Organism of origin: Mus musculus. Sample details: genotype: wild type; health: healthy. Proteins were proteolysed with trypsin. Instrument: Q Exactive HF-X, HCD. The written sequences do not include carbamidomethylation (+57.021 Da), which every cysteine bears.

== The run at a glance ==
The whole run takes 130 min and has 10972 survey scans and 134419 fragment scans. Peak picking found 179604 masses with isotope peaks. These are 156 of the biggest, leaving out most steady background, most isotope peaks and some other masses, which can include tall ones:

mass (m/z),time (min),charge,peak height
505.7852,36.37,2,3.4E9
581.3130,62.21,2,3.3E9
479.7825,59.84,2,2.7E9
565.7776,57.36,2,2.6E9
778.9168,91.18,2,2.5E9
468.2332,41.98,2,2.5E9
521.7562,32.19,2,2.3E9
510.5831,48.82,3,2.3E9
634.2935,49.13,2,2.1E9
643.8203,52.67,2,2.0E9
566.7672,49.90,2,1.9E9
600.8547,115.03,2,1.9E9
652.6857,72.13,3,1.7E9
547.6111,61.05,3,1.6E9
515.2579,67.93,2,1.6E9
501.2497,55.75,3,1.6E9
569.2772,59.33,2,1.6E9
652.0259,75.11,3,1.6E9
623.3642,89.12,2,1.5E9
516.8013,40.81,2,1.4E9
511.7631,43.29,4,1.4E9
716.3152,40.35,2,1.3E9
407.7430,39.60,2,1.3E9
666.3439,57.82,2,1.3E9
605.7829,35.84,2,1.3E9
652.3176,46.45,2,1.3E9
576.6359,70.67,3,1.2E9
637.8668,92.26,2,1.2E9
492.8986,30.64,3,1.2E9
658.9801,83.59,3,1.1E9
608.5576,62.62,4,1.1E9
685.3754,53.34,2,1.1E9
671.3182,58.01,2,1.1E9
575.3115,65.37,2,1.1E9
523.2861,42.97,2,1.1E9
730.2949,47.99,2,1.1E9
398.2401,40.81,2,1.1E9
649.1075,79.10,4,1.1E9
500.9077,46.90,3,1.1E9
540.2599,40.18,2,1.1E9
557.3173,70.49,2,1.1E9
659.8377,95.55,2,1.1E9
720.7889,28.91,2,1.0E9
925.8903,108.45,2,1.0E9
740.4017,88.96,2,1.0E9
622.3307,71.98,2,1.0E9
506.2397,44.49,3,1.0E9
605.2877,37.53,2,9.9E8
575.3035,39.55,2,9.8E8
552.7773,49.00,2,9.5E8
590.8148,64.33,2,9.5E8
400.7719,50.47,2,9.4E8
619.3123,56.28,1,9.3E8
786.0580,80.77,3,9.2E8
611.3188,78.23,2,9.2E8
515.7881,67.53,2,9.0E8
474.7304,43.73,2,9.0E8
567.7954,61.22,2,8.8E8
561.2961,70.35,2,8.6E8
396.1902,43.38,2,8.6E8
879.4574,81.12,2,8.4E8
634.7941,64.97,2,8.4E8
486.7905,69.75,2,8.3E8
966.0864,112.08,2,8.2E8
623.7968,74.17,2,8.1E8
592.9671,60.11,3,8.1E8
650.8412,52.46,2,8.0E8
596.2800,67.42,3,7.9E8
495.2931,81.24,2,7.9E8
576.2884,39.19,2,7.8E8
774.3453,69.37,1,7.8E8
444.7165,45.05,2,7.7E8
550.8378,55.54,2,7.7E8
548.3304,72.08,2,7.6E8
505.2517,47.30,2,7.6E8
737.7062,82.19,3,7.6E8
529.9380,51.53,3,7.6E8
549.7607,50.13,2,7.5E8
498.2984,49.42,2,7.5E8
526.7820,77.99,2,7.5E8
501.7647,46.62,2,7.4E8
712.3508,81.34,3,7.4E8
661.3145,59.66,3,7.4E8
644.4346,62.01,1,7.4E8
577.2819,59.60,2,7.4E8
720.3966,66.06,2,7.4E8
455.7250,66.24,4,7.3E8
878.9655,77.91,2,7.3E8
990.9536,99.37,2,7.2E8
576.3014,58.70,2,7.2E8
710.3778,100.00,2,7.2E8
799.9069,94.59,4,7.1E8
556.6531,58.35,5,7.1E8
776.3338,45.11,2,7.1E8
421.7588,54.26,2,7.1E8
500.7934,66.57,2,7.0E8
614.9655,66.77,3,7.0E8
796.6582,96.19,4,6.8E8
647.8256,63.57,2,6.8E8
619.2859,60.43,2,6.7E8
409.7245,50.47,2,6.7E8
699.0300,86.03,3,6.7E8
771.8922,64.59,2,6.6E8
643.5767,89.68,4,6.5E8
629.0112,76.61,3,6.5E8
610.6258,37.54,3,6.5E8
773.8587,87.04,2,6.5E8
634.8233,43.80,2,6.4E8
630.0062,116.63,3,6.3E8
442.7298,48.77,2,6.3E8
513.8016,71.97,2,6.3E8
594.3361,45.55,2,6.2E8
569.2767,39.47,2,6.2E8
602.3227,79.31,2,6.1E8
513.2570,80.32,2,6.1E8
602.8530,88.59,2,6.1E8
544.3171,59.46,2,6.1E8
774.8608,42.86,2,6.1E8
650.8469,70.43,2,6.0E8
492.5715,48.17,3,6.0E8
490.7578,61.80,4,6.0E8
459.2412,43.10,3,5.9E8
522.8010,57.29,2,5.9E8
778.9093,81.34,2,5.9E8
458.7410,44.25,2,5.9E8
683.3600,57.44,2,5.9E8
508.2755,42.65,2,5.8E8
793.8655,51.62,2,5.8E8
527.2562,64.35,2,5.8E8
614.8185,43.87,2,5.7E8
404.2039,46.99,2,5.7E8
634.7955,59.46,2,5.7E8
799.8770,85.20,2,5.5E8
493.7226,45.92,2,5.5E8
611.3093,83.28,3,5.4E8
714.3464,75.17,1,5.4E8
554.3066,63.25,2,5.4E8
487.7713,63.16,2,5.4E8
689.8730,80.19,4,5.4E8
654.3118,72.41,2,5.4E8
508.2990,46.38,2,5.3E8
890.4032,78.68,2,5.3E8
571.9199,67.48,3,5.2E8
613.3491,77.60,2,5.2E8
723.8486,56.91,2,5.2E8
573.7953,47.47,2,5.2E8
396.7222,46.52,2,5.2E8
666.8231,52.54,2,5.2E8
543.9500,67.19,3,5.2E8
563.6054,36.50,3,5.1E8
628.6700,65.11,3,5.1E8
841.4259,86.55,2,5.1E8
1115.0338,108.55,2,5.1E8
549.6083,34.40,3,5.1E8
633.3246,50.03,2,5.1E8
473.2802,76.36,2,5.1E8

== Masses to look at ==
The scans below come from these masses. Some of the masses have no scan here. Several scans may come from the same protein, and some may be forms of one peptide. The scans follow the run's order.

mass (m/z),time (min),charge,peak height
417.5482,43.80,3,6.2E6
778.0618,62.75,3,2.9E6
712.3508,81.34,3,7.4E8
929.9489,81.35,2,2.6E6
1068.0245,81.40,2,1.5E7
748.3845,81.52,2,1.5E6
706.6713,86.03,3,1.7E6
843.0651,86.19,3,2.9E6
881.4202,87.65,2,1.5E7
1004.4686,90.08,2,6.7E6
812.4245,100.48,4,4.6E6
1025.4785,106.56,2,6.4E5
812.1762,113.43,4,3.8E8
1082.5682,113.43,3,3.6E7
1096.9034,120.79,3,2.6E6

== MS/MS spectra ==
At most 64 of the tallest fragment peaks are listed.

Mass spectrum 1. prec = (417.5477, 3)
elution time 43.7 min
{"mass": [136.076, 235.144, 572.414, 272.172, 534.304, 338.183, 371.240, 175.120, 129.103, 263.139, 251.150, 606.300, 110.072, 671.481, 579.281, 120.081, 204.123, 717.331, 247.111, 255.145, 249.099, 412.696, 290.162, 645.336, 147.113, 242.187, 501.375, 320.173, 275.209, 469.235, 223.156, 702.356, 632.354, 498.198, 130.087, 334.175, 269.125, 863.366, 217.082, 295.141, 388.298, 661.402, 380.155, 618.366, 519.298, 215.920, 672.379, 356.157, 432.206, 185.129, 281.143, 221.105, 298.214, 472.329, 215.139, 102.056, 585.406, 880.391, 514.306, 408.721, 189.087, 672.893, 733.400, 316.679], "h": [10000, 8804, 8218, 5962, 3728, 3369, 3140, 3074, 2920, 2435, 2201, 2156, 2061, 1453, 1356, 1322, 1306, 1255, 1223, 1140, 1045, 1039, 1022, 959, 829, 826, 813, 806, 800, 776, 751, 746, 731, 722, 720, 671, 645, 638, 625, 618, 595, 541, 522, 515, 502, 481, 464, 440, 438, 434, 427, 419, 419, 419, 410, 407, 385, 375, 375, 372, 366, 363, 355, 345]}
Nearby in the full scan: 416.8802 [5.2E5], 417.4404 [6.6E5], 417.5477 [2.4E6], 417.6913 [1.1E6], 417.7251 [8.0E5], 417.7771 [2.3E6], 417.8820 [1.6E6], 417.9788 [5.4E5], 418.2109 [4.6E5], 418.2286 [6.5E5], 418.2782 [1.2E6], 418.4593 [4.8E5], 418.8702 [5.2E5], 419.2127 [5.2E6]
Labelled peaks: 175.12 y1, 272.17 y2, 371.24 y3, 534.30 y4, 251.15 b2, 338.18 b3, 295.14 b6^2+, 717.33 b7, 880.39 b8, 255.15 y2-NH3, 645.34 y5-NH3, 702.36 y6-NH3, 320.17 b3-H2O, 863.37 b8-NH3, 223.16 a2, 235.14 YV-CO internal, 263.14 YV internal, 380.16 PD(-18.01)GQ internal, 110.07 immonium H, 136.08 immonium Y
Interpretation: HLSPD(-18.01)GQYVPR (85%)

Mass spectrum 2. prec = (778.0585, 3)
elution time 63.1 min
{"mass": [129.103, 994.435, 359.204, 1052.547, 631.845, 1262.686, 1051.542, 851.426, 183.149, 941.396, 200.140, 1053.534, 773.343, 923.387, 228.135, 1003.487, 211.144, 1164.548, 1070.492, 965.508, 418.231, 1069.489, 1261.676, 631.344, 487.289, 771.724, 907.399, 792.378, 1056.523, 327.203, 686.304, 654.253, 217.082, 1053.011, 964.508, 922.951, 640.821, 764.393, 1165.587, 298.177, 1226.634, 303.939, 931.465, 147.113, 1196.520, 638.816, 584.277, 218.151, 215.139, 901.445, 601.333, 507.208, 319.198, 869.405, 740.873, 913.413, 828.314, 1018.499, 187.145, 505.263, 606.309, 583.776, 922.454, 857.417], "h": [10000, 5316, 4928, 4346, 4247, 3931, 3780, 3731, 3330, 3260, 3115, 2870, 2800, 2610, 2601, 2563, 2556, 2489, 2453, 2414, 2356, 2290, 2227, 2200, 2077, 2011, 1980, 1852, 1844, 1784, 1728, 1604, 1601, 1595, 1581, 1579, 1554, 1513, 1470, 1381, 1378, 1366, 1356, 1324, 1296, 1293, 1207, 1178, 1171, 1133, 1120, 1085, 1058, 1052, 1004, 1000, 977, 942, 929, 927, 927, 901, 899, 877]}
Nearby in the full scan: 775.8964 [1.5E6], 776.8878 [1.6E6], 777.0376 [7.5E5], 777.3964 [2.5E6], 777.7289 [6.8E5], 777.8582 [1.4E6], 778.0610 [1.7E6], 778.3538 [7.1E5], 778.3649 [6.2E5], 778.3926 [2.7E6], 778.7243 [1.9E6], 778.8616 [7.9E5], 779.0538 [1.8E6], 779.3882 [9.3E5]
Labelled peaks: 931.47 y8, 1018.50 y9, 1003.49 y17^2+, 1053.01 y18^2+, 228.14 b2, 327.20 b3, 740.87 b13-H2O^2+, 200.14 a2
Interpretation: NLVYETTDKHLSPDGQYVPR (65%)

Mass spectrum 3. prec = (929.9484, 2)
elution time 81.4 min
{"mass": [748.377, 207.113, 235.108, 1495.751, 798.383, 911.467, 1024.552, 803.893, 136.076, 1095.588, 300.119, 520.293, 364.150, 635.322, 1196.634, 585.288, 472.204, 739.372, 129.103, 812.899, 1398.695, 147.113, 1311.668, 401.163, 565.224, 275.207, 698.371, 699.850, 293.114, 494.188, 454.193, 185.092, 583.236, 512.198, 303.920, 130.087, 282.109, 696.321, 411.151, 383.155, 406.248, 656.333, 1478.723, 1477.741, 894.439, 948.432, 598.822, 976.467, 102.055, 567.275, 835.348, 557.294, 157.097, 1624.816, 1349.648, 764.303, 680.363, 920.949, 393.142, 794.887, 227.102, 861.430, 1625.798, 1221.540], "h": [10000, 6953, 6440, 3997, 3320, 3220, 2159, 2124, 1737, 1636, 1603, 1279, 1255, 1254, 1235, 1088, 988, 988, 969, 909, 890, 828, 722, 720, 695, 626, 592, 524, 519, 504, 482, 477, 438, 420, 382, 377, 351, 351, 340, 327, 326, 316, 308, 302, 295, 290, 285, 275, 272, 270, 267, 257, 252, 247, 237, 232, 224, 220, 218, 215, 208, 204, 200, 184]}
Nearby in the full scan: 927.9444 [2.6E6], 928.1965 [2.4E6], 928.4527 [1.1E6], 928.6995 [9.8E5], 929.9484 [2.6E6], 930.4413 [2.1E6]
Labelled peaks: 147.11 y1, 275.21 y2, 406.25 y3, 520.29 y4, 635.32 y5, 798.38 y6, 911.47 y7, 1024.55 y8, 1095.59 y9, 1196.63 y10, 598.82 y10^2+, 1311.67 y11, 656.33 y11^2+, 1398.70 y12, 699.85 y12^2+, 1495.75 y13, 748.38 y13^2+, 812.90 y14^2+, 894.44 y15^2+, 235.11 b2, 364.15 b3, 835.35 b8, 948.43 b9, 129.10 y1-H2O, 130.09 y1-NH3, 1477.74 y13-H2O, 1478.72 y13-NH3, 739.37 y13-H2O^2+, 803.89 y14-H2O^2+, 207.11 a2, 920.95 parent-H2O^2+, 157.10 PS-CO internal, 185.09 PS internal, 227.10 EP internal, 282.11 PSD-H2O internal, 293.11 YE internal, 300.12 PSD internal, 393.14 YDN internal, 472.20 PSDTA internal, 585.29 PSDTAL internal, 102.06 immonium E, 136.08 immonium Y
Interpretation: AYEPSDTALLYDNMKK (99%)

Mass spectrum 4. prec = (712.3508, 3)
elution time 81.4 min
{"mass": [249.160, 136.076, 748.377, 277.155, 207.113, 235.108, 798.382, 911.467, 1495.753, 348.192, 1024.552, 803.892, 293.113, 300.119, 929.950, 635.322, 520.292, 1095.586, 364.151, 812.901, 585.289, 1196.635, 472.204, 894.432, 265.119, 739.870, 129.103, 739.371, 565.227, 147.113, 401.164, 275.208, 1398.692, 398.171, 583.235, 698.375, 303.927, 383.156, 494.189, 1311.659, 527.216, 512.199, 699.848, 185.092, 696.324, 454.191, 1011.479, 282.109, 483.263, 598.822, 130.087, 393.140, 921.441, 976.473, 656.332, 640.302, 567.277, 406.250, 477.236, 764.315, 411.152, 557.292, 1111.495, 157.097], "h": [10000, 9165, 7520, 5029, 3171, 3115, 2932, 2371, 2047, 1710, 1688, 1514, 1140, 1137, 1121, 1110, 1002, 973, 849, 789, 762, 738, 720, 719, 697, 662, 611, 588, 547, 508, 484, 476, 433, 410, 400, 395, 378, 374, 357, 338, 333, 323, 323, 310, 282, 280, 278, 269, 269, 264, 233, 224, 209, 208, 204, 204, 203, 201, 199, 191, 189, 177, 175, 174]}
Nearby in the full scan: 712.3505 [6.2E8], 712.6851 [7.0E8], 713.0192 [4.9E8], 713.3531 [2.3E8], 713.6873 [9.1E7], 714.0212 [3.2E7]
Compared with scan 3, this peptide measures about 276.15 Da heavier. The two peak together, so the shorter may have broken off the longer in the ion source. Recurring here: scan 3's y11, y11^2+, y12, y12^2+, y13, y13^2+, y14^2+ and y15^2+. Moved by the same mass: scan 3's b3 to 640.30 (b5 here), b8 to 1111.50 (b10 here).
Labelled peaks: 147.11 y1, 275.21 y2, 406.25 y3, 520.29 y4, 635.32 y5, 798.38 y6, 911.47 y7, 1024.55 y8, 1095.59 y9, 1196.64 y10, 598.82 y10^2+, 1311.66 y11, 656.33 y11^2+, 1398.69 y12, 699.85 y12^2+, 1495.75 y13, 748.38 y13^2+, 812.90 y14^2+, 894.43 y15^2+, 929.95 y16^2+, 1011.48 y17^2+, 277.16 b2, 348.19 b3, 640.30 b5, 1111.50 b10, 129.10 y1-H2O, 130.09 y1-NH3, 739.37 y13-H2O^2+, 739.87 y13-NH3^2+, 803.89 y14-H2O^2+, 921.44 y16-NH3^2+, 249.16 a2, 157.10 PS-CO internal, 185.09 PS internal, 207.11 YA-CO internal, 235.11 YA internal, 265.12 YE-CO internal, 282.11 PSD-H2O internal, 293.11 YE internal, 300.12 PSD internal, 364.15 AYE internal, 393.14 YDN internal, 398.17 YAY internal, 401.16 PSDT internal, 472.20 PSDTA internal, 527.22 YAYE internal, 585.29 PSDTAL internal, 136.08 immonium Y
Interpretation: LYAYEPSDTALLYDNMKK (99%)

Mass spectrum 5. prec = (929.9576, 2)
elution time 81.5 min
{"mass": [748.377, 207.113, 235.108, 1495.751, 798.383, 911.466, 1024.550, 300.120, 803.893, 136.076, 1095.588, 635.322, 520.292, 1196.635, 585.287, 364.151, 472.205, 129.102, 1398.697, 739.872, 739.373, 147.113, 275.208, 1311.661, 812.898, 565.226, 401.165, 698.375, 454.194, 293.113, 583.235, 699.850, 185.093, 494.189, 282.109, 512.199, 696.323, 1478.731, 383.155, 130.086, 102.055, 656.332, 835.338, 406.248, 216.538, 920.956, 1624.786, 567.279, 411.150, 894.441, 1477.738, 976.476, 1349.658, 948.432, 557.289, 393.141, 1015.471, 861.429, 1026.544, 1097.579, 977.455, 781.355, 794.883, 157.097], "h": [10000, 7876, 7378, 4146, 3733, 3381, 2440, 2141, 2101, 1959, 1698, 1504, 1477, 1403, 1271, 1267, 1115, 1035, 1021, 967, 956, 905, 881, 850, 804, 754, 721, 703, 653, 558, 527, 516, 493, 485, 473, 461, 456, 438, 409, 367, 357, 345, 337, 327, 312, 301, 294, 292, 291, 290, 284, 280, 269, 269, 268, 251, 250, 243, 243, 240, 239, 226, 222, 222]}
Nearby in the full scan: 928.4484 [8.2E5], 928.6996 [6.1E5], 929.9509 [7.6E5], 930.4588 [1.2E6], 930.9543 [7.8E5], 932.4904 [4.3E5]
The same precursor as scan 3 and at about the same time. The peaks in common include that scan's y10, y11, y11^2+, y12, y12^2+, y13, y13^2+ and y14^2+.
Labelled peaks: 147.11 y1, 275.21 y2, 406.25 y3, 520.29 y4, 635.32 y5, 798.38 y6, 911.47 y7, 1024.55 y8, 1095.59 y9, 1196.64 y10, 1311.66 y11, 656.33 y11^2+, 1398.70 y12, 699.85 y12^2+, 1495.75 y13, 748.38 y13^2+, 1624.79 y14, 812.90 y14^2+, 235.11 b2, 364.15 b3, 948.43 b9, 129.10 y1-H2O, 130.09 y1-NH3, 781.36 y6-NH3, 1477.74 y13-H2O, 1478.73 y13-NH3, 739.37 y13-H2O^2+, 803.89 y14-H2O^2+, 207.11 a2, 157.10 PS-CO internal, 185.09 PS internal, 282.11 PSD-H2O internal, 293.11 YE internal, 300.12 PSD internal, 393.14 YDN internal, 401.17 PSDT internal, 472.21 PSDTA internal, 585.29 PSDTAL internal, 102.06 immonium E, 136.08 immonium Y, 739.87 y13-H2O^2+ isotope
Interpretation: AYEPSDTALLYDNMKK (90%)

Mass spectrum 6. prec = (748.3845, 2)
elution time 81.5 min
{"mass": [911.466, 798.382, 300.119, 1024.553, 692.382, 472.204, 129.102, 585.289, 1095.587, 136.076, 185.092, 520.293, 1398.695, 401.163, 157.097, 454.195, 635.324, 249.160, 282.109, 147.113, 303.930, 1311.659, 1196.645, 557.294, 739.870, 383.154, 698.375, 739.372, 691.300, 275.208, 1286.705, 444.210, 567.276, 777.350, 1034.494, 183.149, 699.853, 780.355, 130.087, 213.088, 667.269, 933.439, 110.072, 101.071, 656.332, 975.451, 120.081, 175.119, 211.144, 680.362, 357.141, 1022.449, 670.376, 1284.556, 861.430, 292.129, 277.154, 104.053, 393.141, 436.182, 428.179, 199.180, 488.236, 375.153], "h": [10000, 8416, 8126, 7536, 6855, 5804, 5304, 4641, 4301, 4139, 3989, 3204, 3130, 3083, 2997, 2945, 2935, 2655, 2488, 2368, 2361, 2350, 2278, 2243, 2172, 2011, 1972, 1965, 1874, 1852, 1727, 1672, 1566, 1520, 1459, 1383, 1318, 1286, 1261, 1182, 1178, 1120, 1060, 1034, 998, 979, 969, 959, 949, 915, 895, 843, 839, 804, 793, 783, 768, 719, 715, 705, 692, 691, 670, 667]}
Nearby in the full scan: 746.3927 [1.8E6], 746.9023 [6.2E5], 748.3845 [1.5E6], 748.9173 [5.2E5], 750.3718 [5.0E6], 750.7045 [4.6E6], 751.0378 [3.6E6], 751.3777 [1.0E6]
Relative to scan 3, the neutral mass is about 363.13 Da lighter. Recurring here: that scan's y7, y8, y9, y10, y11, y11^2+, y12 and y12^2+.
Labelled peaks: 147.11 y1, 275.21 y2, 520.29 y4, 635.32 y5, 798.38 y6, 911.47 y7, 1024.55 y8, 1095.59 y9, 1196.65 y10, 1311.66 y11, 656.33 y11^2+, 1398.70 y12, 699.85 y12^2+, 185.09 b2, 300.12 b3, 401.16 b4, 472.20 b5, 585.29 b6, 698.38 b7, 861.43 b8, 129.10 y1-H2O, 130.09 y1-NH3, 282.11 b3-H2O, 383.15 b4-H2O, 454.20 b5-H2O, 567.28 b6-H2O, 680.36 b7-H2O, 157.10 a2, 444.21 a5, 557.29 a6, 670.38 a7, 739.37 parent-H2O^2+, 739.87 parent-NH3^2+, 249.16 LY-CO internal, 277.15 LY internal, 375.15 SDTA internal, 393.14 YDN internal, 104.05 immonium M, 136.08 immonium Y
Interpretation: PSDTALLYDNMKK (90%)

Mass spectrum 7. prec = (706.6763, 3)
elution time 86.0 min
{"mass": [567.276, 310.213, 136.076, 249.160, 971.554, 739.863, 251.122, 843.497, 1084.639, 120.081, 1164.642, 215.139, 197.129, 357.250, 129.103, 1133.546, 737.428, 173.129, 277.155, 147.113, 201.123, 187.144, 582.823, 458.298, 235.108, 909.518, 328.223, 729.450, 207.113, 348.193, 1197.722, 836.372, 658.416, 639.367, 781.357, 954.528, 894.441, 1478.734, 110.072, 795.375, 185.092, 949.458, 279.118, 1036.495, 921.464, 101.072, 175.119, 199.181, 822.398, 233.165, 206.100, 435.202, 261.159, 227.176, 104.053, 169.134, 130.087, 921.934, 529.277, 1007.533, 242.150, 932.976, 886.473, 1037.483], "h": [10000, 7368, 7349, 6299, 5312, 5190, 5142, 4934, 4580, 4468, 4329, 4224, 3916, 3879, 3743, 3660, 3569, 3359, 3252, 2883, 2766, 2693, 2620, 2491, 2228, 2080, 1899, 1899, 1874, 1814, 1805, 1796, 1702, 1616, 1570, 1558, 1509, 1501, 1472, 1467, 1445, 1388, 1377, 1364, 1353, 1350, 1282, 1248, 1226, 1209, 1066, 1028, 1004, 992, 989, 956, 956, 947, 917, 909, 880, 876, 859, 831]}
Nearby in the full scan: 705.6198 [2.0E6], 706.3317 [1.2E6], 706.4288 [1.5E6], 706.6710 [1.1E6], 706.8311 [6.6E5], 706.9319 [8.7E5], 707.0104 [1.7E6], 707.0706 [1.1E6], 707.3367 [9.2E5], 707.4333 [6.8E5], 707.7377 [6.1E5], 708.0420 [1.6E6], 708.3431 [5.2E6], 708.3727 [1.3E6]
Labelled peaks: 147.11 y1, 781.36 y6, 894.44 y7, 1007.53 y8, 1478.73 y13, 739.86 y13^2+, 277.16 b2, 348.19 b3, 129.10 y1-H2O, 130.09 y1-NH3, 795.38 y14-H2O^2+, 249.16 a2, 104.05 immonium M, 136.08 immonium Y
Interpretation: LYAYEPSDTALLYDN(-17.03)MKK (35%)

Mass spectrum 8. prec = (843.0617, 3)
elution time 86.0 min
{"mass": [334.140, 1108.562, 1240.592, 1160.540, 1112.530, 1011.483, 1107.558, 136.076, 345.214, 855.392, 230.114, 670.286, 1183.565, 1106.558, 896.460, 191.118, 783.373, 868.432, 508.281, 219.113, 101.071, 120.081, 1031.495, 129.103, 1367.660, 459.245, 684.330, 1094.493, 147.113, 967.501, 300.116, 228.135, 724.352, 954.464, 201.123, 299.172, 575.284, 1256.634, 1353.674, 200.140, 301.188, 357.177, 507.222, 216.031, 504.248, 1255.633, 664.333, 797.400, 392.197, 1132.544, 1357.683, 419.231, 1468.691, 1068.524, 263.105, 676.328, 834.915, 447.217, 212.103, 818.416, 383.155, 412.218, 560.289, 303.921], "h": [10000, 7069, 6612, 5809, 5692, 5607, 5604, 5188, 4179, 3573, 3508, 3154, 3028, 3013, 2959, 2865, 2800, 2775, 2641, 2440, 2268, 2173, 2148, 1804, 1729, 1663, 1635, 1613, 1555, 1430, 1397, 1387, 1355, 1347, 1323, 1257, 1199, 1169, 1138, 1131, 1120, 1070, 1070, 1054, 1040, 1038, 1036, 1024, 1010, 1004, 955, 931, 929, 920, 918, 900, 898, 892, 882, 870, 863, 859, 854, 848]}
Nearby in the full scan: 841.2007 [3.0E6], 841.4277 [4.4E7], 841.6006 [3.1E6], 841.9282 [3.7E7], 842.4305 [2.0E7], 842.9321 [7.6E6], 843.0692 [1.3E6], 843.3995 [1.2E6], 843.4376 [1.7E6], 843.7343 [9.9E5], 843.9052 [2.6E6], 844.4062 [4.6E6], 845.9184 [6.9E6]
Labelled peaks: 147.11 y1, 392.20 y3, 507.22 y4, 670.29 y5, 783.37 y6, 896.46 y7, 967.50 y8, 1183.57 y10, 1367.66 y12, 684.33 y12^2+, 797.40 b6, 868.43 b7, 1031.50 b8, 1160.54 b9, 129.10 y1-H2O, 1132.54 a9, 136.08 immonium Y
Interpretation: YSNRLYAYEPSDTALLYDNMK (90%)
Probable second peptide in the scan: AFDLGATGVMTDYPTK (2+), giving 219.11 b2, 334.14 b3, 345.21 y3, 504.25 b5, 508.28 y4, 575.28 b6, 676.33 b7, 724.35 y6, 855.39 y7, 954.46 y8, 1011.48 y9, 1112.53 y10, 1240.59 y12, 1353.67 y13, 1468.69 y14

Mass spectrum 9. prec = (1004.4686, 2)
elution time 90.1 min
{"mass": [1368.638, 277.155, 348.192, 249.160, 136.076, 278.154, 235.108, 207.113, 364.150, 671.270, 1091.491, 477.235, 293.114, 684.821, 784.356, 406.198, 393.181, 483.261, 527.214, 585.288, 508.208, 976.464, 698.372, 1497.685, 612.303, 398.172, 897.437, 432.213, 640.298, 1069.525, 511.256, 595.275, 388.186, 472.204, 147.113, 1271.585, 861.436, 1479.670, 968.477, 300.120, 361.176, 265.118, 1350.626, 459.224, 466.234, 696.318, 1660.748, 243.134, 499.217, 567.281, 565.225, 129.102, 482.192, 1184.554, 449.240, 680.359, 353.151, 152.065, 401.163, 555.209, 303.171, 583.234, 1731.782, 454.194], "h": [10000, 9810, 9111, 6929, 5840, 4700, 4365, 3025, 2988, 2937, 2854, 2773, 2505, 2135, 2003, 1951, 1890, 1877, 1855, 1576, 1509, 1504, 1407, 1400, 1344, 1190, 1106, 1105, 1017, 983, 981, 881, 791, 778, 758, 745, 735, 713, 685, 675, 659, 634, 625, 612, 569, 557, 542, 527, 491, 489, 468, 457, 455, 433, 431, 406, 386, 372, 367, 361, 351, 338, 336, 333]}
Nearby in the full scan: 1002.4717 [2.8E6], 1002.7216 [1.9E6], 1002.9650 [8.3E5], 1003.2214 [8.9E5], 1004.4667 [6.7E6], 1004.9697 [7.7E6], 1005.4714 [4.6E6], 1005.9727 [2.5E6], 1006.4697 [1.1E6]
Compared with scan 4, the neutral mass is about 127.11 Da lighter. Shared peaks include that scan's b2, b3, b5 and y1. Shifted by that mass: scan 4's y4 to 393.18 (y3 here), y5 to 508.21 (y4 here), y6 to 671.27 (y5 here), y7 to 784.36 (y6 here), y8 to 897.44 (y7 here).
Labelled peaks: 147.11 y1, 278.15 y2, 393.18 y3, 508.21 y4, 671.27 y5, 784.36 y6, 897.44 y7, 968.48 y8, 1069.53 y9, 1184.55 y10, 1271.59 y11, 1368.64 y12, 684.82 y12^2+, 1497.69 y13, 1660.75 y14, 1731.78 y15, 277.16 b2, 348.19 b3, 511.26 b4, 640.30 b5, 129.10 y1-H2O, 1350.63 y12-H2O, 1479.67 y13-H2O, 249.16 a2, 483.26 a4, 612.30 a5, 207.11 YA-CO internal, 235.11 YA internal, 265.12 YE-CO internal, 293.11 YE internal, 300.12 PSD internal, 364.15 AYE internal, 398.17 YAY internal, 472.20 PSDTA internal, 527.21 YAYE internal, 585.29 PSDTAL internal, 136.08 immonium Y
Interpretation: LYAYEPSDTALLYDN(+0.98)MK (99%)

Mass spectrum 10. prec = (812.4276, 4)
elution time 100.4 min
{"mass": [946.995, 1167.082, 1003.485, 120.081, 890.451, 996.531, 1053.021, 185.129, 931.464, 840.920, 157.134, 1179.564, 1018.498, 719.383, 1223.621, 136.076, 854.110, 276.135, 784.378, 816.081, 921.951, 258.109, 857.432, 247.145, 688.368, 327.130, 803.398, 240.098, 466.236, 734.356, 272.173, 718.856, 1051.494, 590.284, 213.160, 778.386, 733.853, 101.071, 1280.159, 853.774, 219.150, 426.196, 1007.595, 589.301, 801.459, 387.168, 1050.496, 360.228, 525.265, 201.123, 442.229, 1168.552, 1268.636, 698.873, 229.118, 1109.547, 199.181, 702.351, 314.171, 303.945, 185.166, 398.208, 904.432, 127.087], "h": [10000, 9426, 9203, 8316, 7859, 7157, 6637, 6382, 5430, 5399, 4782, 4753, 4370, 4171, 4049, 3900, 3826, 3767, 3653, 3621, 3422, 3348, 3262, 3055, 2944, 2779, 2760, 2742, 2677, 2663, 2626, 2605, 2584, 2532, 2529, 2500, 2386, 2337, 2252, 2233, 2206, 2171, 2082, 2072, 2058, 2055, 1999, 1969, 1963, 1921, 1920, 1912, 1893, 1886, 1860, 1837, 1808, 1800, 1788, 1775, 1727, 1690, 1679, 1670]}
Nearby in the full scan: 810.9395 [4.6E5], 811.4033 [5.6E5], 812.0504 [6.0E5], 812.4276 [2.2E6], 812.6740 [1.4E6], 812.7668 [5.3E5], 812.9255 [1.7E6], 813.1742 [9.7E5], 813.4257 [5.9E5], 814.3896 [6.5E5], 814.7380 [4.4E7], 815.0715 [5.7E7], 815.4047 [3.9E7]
Labelled peaks: 272.17 y2, 719.38 y6, 931.46 y8, 466.24 y8^2+, 1018.50 y9, 1268.64 y11, 698.87 y12^2+, 857.43 y15^2+, 921.95 y16^2+, 1003.49 y17^2+, 1053.02 y18^2+, 702.35 y18^3+, 1167.08 y20^2+, 778.39 y20^3+, 1223.62 y21^2+, 816.08 y21^3+, 1280.16 y22^2+, 853.77 y22^3+, 185.13 b2, 314.17 b3, 442.23 b4, 589.30 b5, 688.37 b6, 801.46 b7, 157.13 a2, 185.17 VL-CO internal, 201.12 LS internal, 213.16 VL internal, 219.15 FV-CO internal, 229.12 LN(+0.98) internal, 240.10 EQ-H2O internal, 247.15 FV internal, 258.11 EQ internal, 276.14 QF internal, 360.23 FVL internal, 101.07 immonium Q, 120.08 immonium F, 136.08 immonium Y, 854.11 y22^3+ isotope
Interpretation: LAEQFVLLN(+0.98)LVYETTDKHLSPDGQYVPR (90%); else LAEQFVLLNLVYETTDKHLSPDGQYVPR isolated at M+1 (10%)
The extra dalton could be deamidation or an isotope peak.

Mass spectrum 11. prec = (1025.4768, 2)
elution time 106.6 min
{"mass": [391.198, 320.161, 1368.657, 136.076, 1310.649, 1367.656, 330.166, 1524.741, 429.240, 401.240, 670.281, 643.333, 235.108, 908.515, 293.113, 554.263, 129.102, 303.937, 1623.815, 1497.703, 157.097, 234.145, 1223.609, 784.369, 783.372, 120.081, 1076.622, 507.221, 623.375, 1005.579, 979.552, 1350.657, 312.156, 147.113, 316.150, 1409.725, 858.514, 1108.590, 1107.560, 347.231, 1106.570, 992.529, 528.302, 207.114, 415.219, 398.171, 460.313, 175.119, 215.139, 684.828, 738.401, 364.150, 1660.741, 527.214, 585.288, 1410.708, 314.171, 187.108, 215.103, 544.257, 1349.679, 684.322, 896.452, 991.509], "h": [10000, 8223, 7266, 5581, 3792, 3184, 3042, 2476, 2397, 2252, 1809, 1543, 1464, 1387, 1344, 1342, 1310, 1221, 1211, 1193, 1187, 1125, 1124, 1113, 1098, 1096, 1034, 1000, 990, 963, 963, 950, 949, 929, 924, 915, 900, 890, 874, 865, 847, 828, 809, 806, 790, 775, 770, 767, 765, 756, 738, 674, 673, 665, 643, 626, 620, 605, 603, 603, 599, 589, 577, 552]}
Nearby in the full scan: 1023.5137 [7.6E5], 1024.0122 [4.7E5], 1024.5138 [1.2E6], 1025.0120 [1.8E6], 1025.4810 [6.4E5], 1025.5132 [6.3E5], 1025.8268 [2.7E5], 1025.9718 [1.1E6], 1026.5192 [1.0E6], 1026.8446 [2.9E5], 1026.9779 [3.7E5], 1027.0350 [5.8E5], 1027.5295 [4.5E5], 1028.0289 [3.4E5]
Against scan 8, this peptide measures about 477.22 Da lighter. Shared peaks include scan 8's y1, y4, y5, y6, y7, y12 and y12^2+. Moved by the same mass: scan 8's b7 to 391.20 (b3 here), b8 to 554.26 (b4 here).
Labelled peaks: 147.11 y1, 507.22 y4, 670.28 y5, 783.37 y6, 896.45 y7, 1367.66 y12, 684.32 y12^2+, 157.10 b1, 320.16 b2, 391.20 b3, 554.26 b4, 129.10 a1, 364.15 AYE internal, 398.17 YAY internal, 527.21 YAYE internal, 585.29 PSDTAL internal, 136.08 immonium Y, 684.83 y12^2+ isotope, 784.37 y6 isotope
Interpretation: (+43.01)-LYAYEPSDTALLYDNMK (90%)

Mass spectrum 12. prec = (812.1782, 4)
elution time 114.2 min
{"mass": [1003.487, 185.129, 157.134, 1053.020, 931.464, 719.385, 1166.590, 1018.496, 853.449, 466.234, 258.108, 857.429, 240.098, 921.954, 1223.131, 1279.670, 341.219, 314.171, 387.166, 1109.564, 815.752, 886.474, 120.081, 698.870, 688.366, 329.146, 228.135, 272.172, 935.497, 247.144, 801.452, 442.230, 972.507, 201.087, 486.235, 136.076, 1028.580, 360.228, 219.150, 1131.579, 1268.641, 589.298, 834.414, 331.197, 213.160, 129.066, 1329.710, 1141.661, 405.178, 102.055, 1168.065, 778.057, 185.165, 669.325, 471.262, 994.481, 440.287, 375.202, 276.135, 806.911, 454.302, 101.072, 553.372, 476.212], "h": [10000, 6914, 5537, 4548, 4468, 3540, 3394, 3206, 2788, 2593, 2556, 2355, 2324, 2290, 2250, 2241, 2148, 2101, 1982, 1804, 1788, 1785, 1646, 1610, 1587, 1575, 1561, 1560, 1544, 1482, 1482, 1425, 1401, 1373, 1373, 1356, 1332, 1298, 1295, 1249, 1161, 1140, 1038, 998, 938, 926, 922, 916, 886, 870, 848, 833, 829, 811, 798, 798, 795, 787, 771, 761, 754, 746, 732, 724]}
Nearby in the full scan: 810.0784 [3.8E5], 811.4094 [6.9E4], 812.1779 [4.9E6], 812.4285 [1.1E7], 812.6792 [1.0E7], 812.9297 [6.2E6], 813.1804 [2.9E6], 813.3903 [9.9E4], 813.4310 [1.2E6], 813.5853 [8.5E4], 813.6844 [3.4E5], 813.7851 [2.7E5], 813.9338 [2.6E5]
Relative to scan 10, the neutral mass is about 1.00 Da lighter. The peaks in common include that scan's y8^2+, y9, y11, y12^2+, y15^2+, y16^2+, y17^2+ and y18^2+. Shifted by that mass, divided by the ion's charge: that scan's y20^2+ to 1166.59, y20^3+ to 778.06, y21^2+ to 1223.13, y21^3+ to 815.75, y22^2+ to 1279.67.
Labelled peaks: 272.17 y2, 719.39 y6, 834.41 y7, 931.46 y8, 466.23 y8^2+, 1018.50 y9, 1131.58 y10, 1268.64 y11, 698.87 y12^2+, 806.91 y14^2+, 857.43 y15^2+, 921.95 y16^2+, 1003.49 y17^2+, 669.33 y17^3+, 1053.02 y18^2+, 1109.56 y19^2+, 1166.59 y20^2+, 778.06 y20^3+, 1223.13 y21^2+, 815.75 y21^3+, 1279.67 y22^2+, 853.45 y22^3+, 886.47 y23^3+, 935.50 y24^3+, 185.13 b2, 314.17 b3, 442.23 b4, 589.30 b5, 688.37 b6, 801.45 b7, 1028.58 b9, 1141.66 b10, 994.48 y17-H2O^2+, 157.13 a2, 185.17 VL-CO internal, 201.09 AE internal, 213.16 VL internal, 219.15 FV-CO internal, 228.14 LN internal, 240.10 EQ-H2O internal, 247.14 FV internal, 258.11 EQ internal, 276.14 QF internal, 329.15 AEQ internal, 341.22 LLN internal, 360.23 FVL internal, 375.20 QFV internal, 387.17 EQF-H2O internal, 405.18 EQF internal, 440.29 VLLN internal, 454.30 LLNL internal, 476.21 AEQF internal, 101.07 immonium Q, 102.06 immonium E, 120.08 immonium F, 136.08 immonium Y
Interpretation: LAEQFVLLNLVYETTDKHLSPDGQYVPR (99%)

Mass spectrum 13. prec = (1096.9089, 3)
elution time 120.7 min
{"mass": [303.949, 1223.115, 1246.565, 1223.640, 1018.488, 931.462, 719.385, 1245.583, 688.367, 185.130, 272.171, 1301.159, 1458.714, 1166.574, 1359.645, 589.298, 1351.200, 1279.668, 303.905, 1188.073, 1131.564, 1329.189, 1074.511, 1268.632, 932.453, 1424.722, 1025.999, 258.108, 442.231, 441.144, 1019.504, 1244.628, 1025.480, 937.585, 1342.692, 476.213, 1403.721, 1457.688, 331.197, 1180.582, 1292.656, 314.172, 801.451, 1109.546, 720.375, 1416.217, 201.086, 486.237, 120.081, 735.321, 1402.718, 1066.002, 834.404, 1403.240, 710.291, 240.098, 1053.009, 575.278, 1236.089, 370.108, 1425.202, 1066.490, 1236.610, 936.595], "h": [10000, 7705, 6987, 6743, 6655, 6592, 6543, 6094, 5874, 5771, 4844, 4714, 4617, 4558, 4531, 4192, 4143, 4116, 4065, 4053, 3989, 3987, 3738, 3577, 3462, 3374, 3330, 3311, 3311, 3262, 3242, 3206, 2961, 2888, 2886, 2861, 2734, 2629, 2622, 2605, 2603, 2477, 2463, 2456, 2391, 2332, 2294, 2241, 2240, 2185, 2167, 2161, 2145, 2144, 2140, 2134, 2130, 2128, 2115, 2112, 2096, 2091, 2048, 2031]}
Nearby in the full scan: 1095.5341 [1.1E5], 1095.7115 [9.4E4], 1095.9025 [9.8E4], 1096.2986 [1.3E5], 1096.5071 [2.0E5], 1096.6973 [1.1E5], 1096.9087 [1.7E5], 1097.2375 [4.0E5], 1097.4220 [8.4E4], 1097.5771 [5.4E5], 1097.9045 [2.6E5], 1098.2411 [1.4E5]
Against scan 12, the neutral mass is about 43.02 Da heavier. The peaks in common include that scan's b7, y2, y6, y7, y8, y9, y10 and y11. Shifted by that mass, divided by the ion's charge: that scan's y12^2+ to 720.38, y18^2+ to 1074.51, y21^2+ to 1244.63, y22^2+ to 1301.16.
Labelled peaks: 272.17 y2, 719.39 y6, 834.40 y7, 931.46 y8, 1018.49 y9, 1131.56 y10, 1268.63 y11, 720.38 y12^2+, 1074.51 y18^2+, 1188.07 y20^2+, 1244.63 y21^2+, 1301.16 y22^2+, 185.13 b2, 314.17 b3, 442.23 b4, 589.30 b5, 688.37 b6, 801.45 b7, 1066.00 y18-NH3^2+, 1236.09 y21-NH3^2+, 1292.66 y22-NH3^2+, 476.21 AEQF internal, 120.08 immonium F
Interpretation: LAEQFVLLNLVYETTDK(+43.01)HLSPDGQYVPR (80%)

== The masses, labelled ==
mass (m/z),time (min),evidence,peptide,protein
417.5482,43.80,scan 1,HLSPD(-18.01)GQYVPR,Agr2
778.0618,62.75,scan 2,NLVYETTDKHLSPDGQYVPR (uncertain),"Agr2, if the peptide is right"
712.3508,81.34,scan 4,LYAYEPSDTALLYDNMKK,Agr2
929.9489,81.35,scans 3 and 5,AYEPSDTALLYDNMKK,Agr2
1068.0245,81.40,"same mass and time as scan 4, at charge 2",LYAYEPSDTALLYDNMKK,Agr2
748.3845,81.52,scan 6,PSDTALLYDNMKK,Agr2
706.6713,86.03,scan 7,LYAYEPSDTALLYDN(-17.03)MKK (only a guess),"Agr2, if the peptide is right"
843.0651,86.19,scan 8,YSNRLYAYEPSDTALLYDNMK,Agr2
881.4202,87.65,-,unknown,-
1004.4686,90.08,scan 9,LYAYEPSDTALLYDN(+0.98)MK,Agr2
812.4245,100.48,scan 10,LAEQFVLLN(+0.98)LVYETTDKHLSPDGQYVPR,Agr2
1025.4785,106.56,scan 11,(+43.01)-LYAYEPSDTALLYDNMK,Agr2
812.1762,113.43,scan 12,LAEQFVLLNLVYETTDKHLSPDGQYVPR,Agr2
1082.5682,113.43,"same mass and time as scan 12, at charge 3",LAEQFVLLNLVYETTDKHLSPDGQYVPR,Agr2
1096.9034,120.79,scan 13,LAEQFVLLNLVYETTDK(+43.01)HLSPDGQYVPR (uncertain),"Agr2, if the peptide is right"

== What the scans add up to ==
- Scans 1, 3, 4, 5, 6, 8, 9, 10, 11 and 12: 7 peptides of Anterior gradient protein 2 homolog (Agr2, O88312). These scans cover residues 100-127 and 145-166 of its 175 residues. Scans 2, 7 and 13 may belong here too.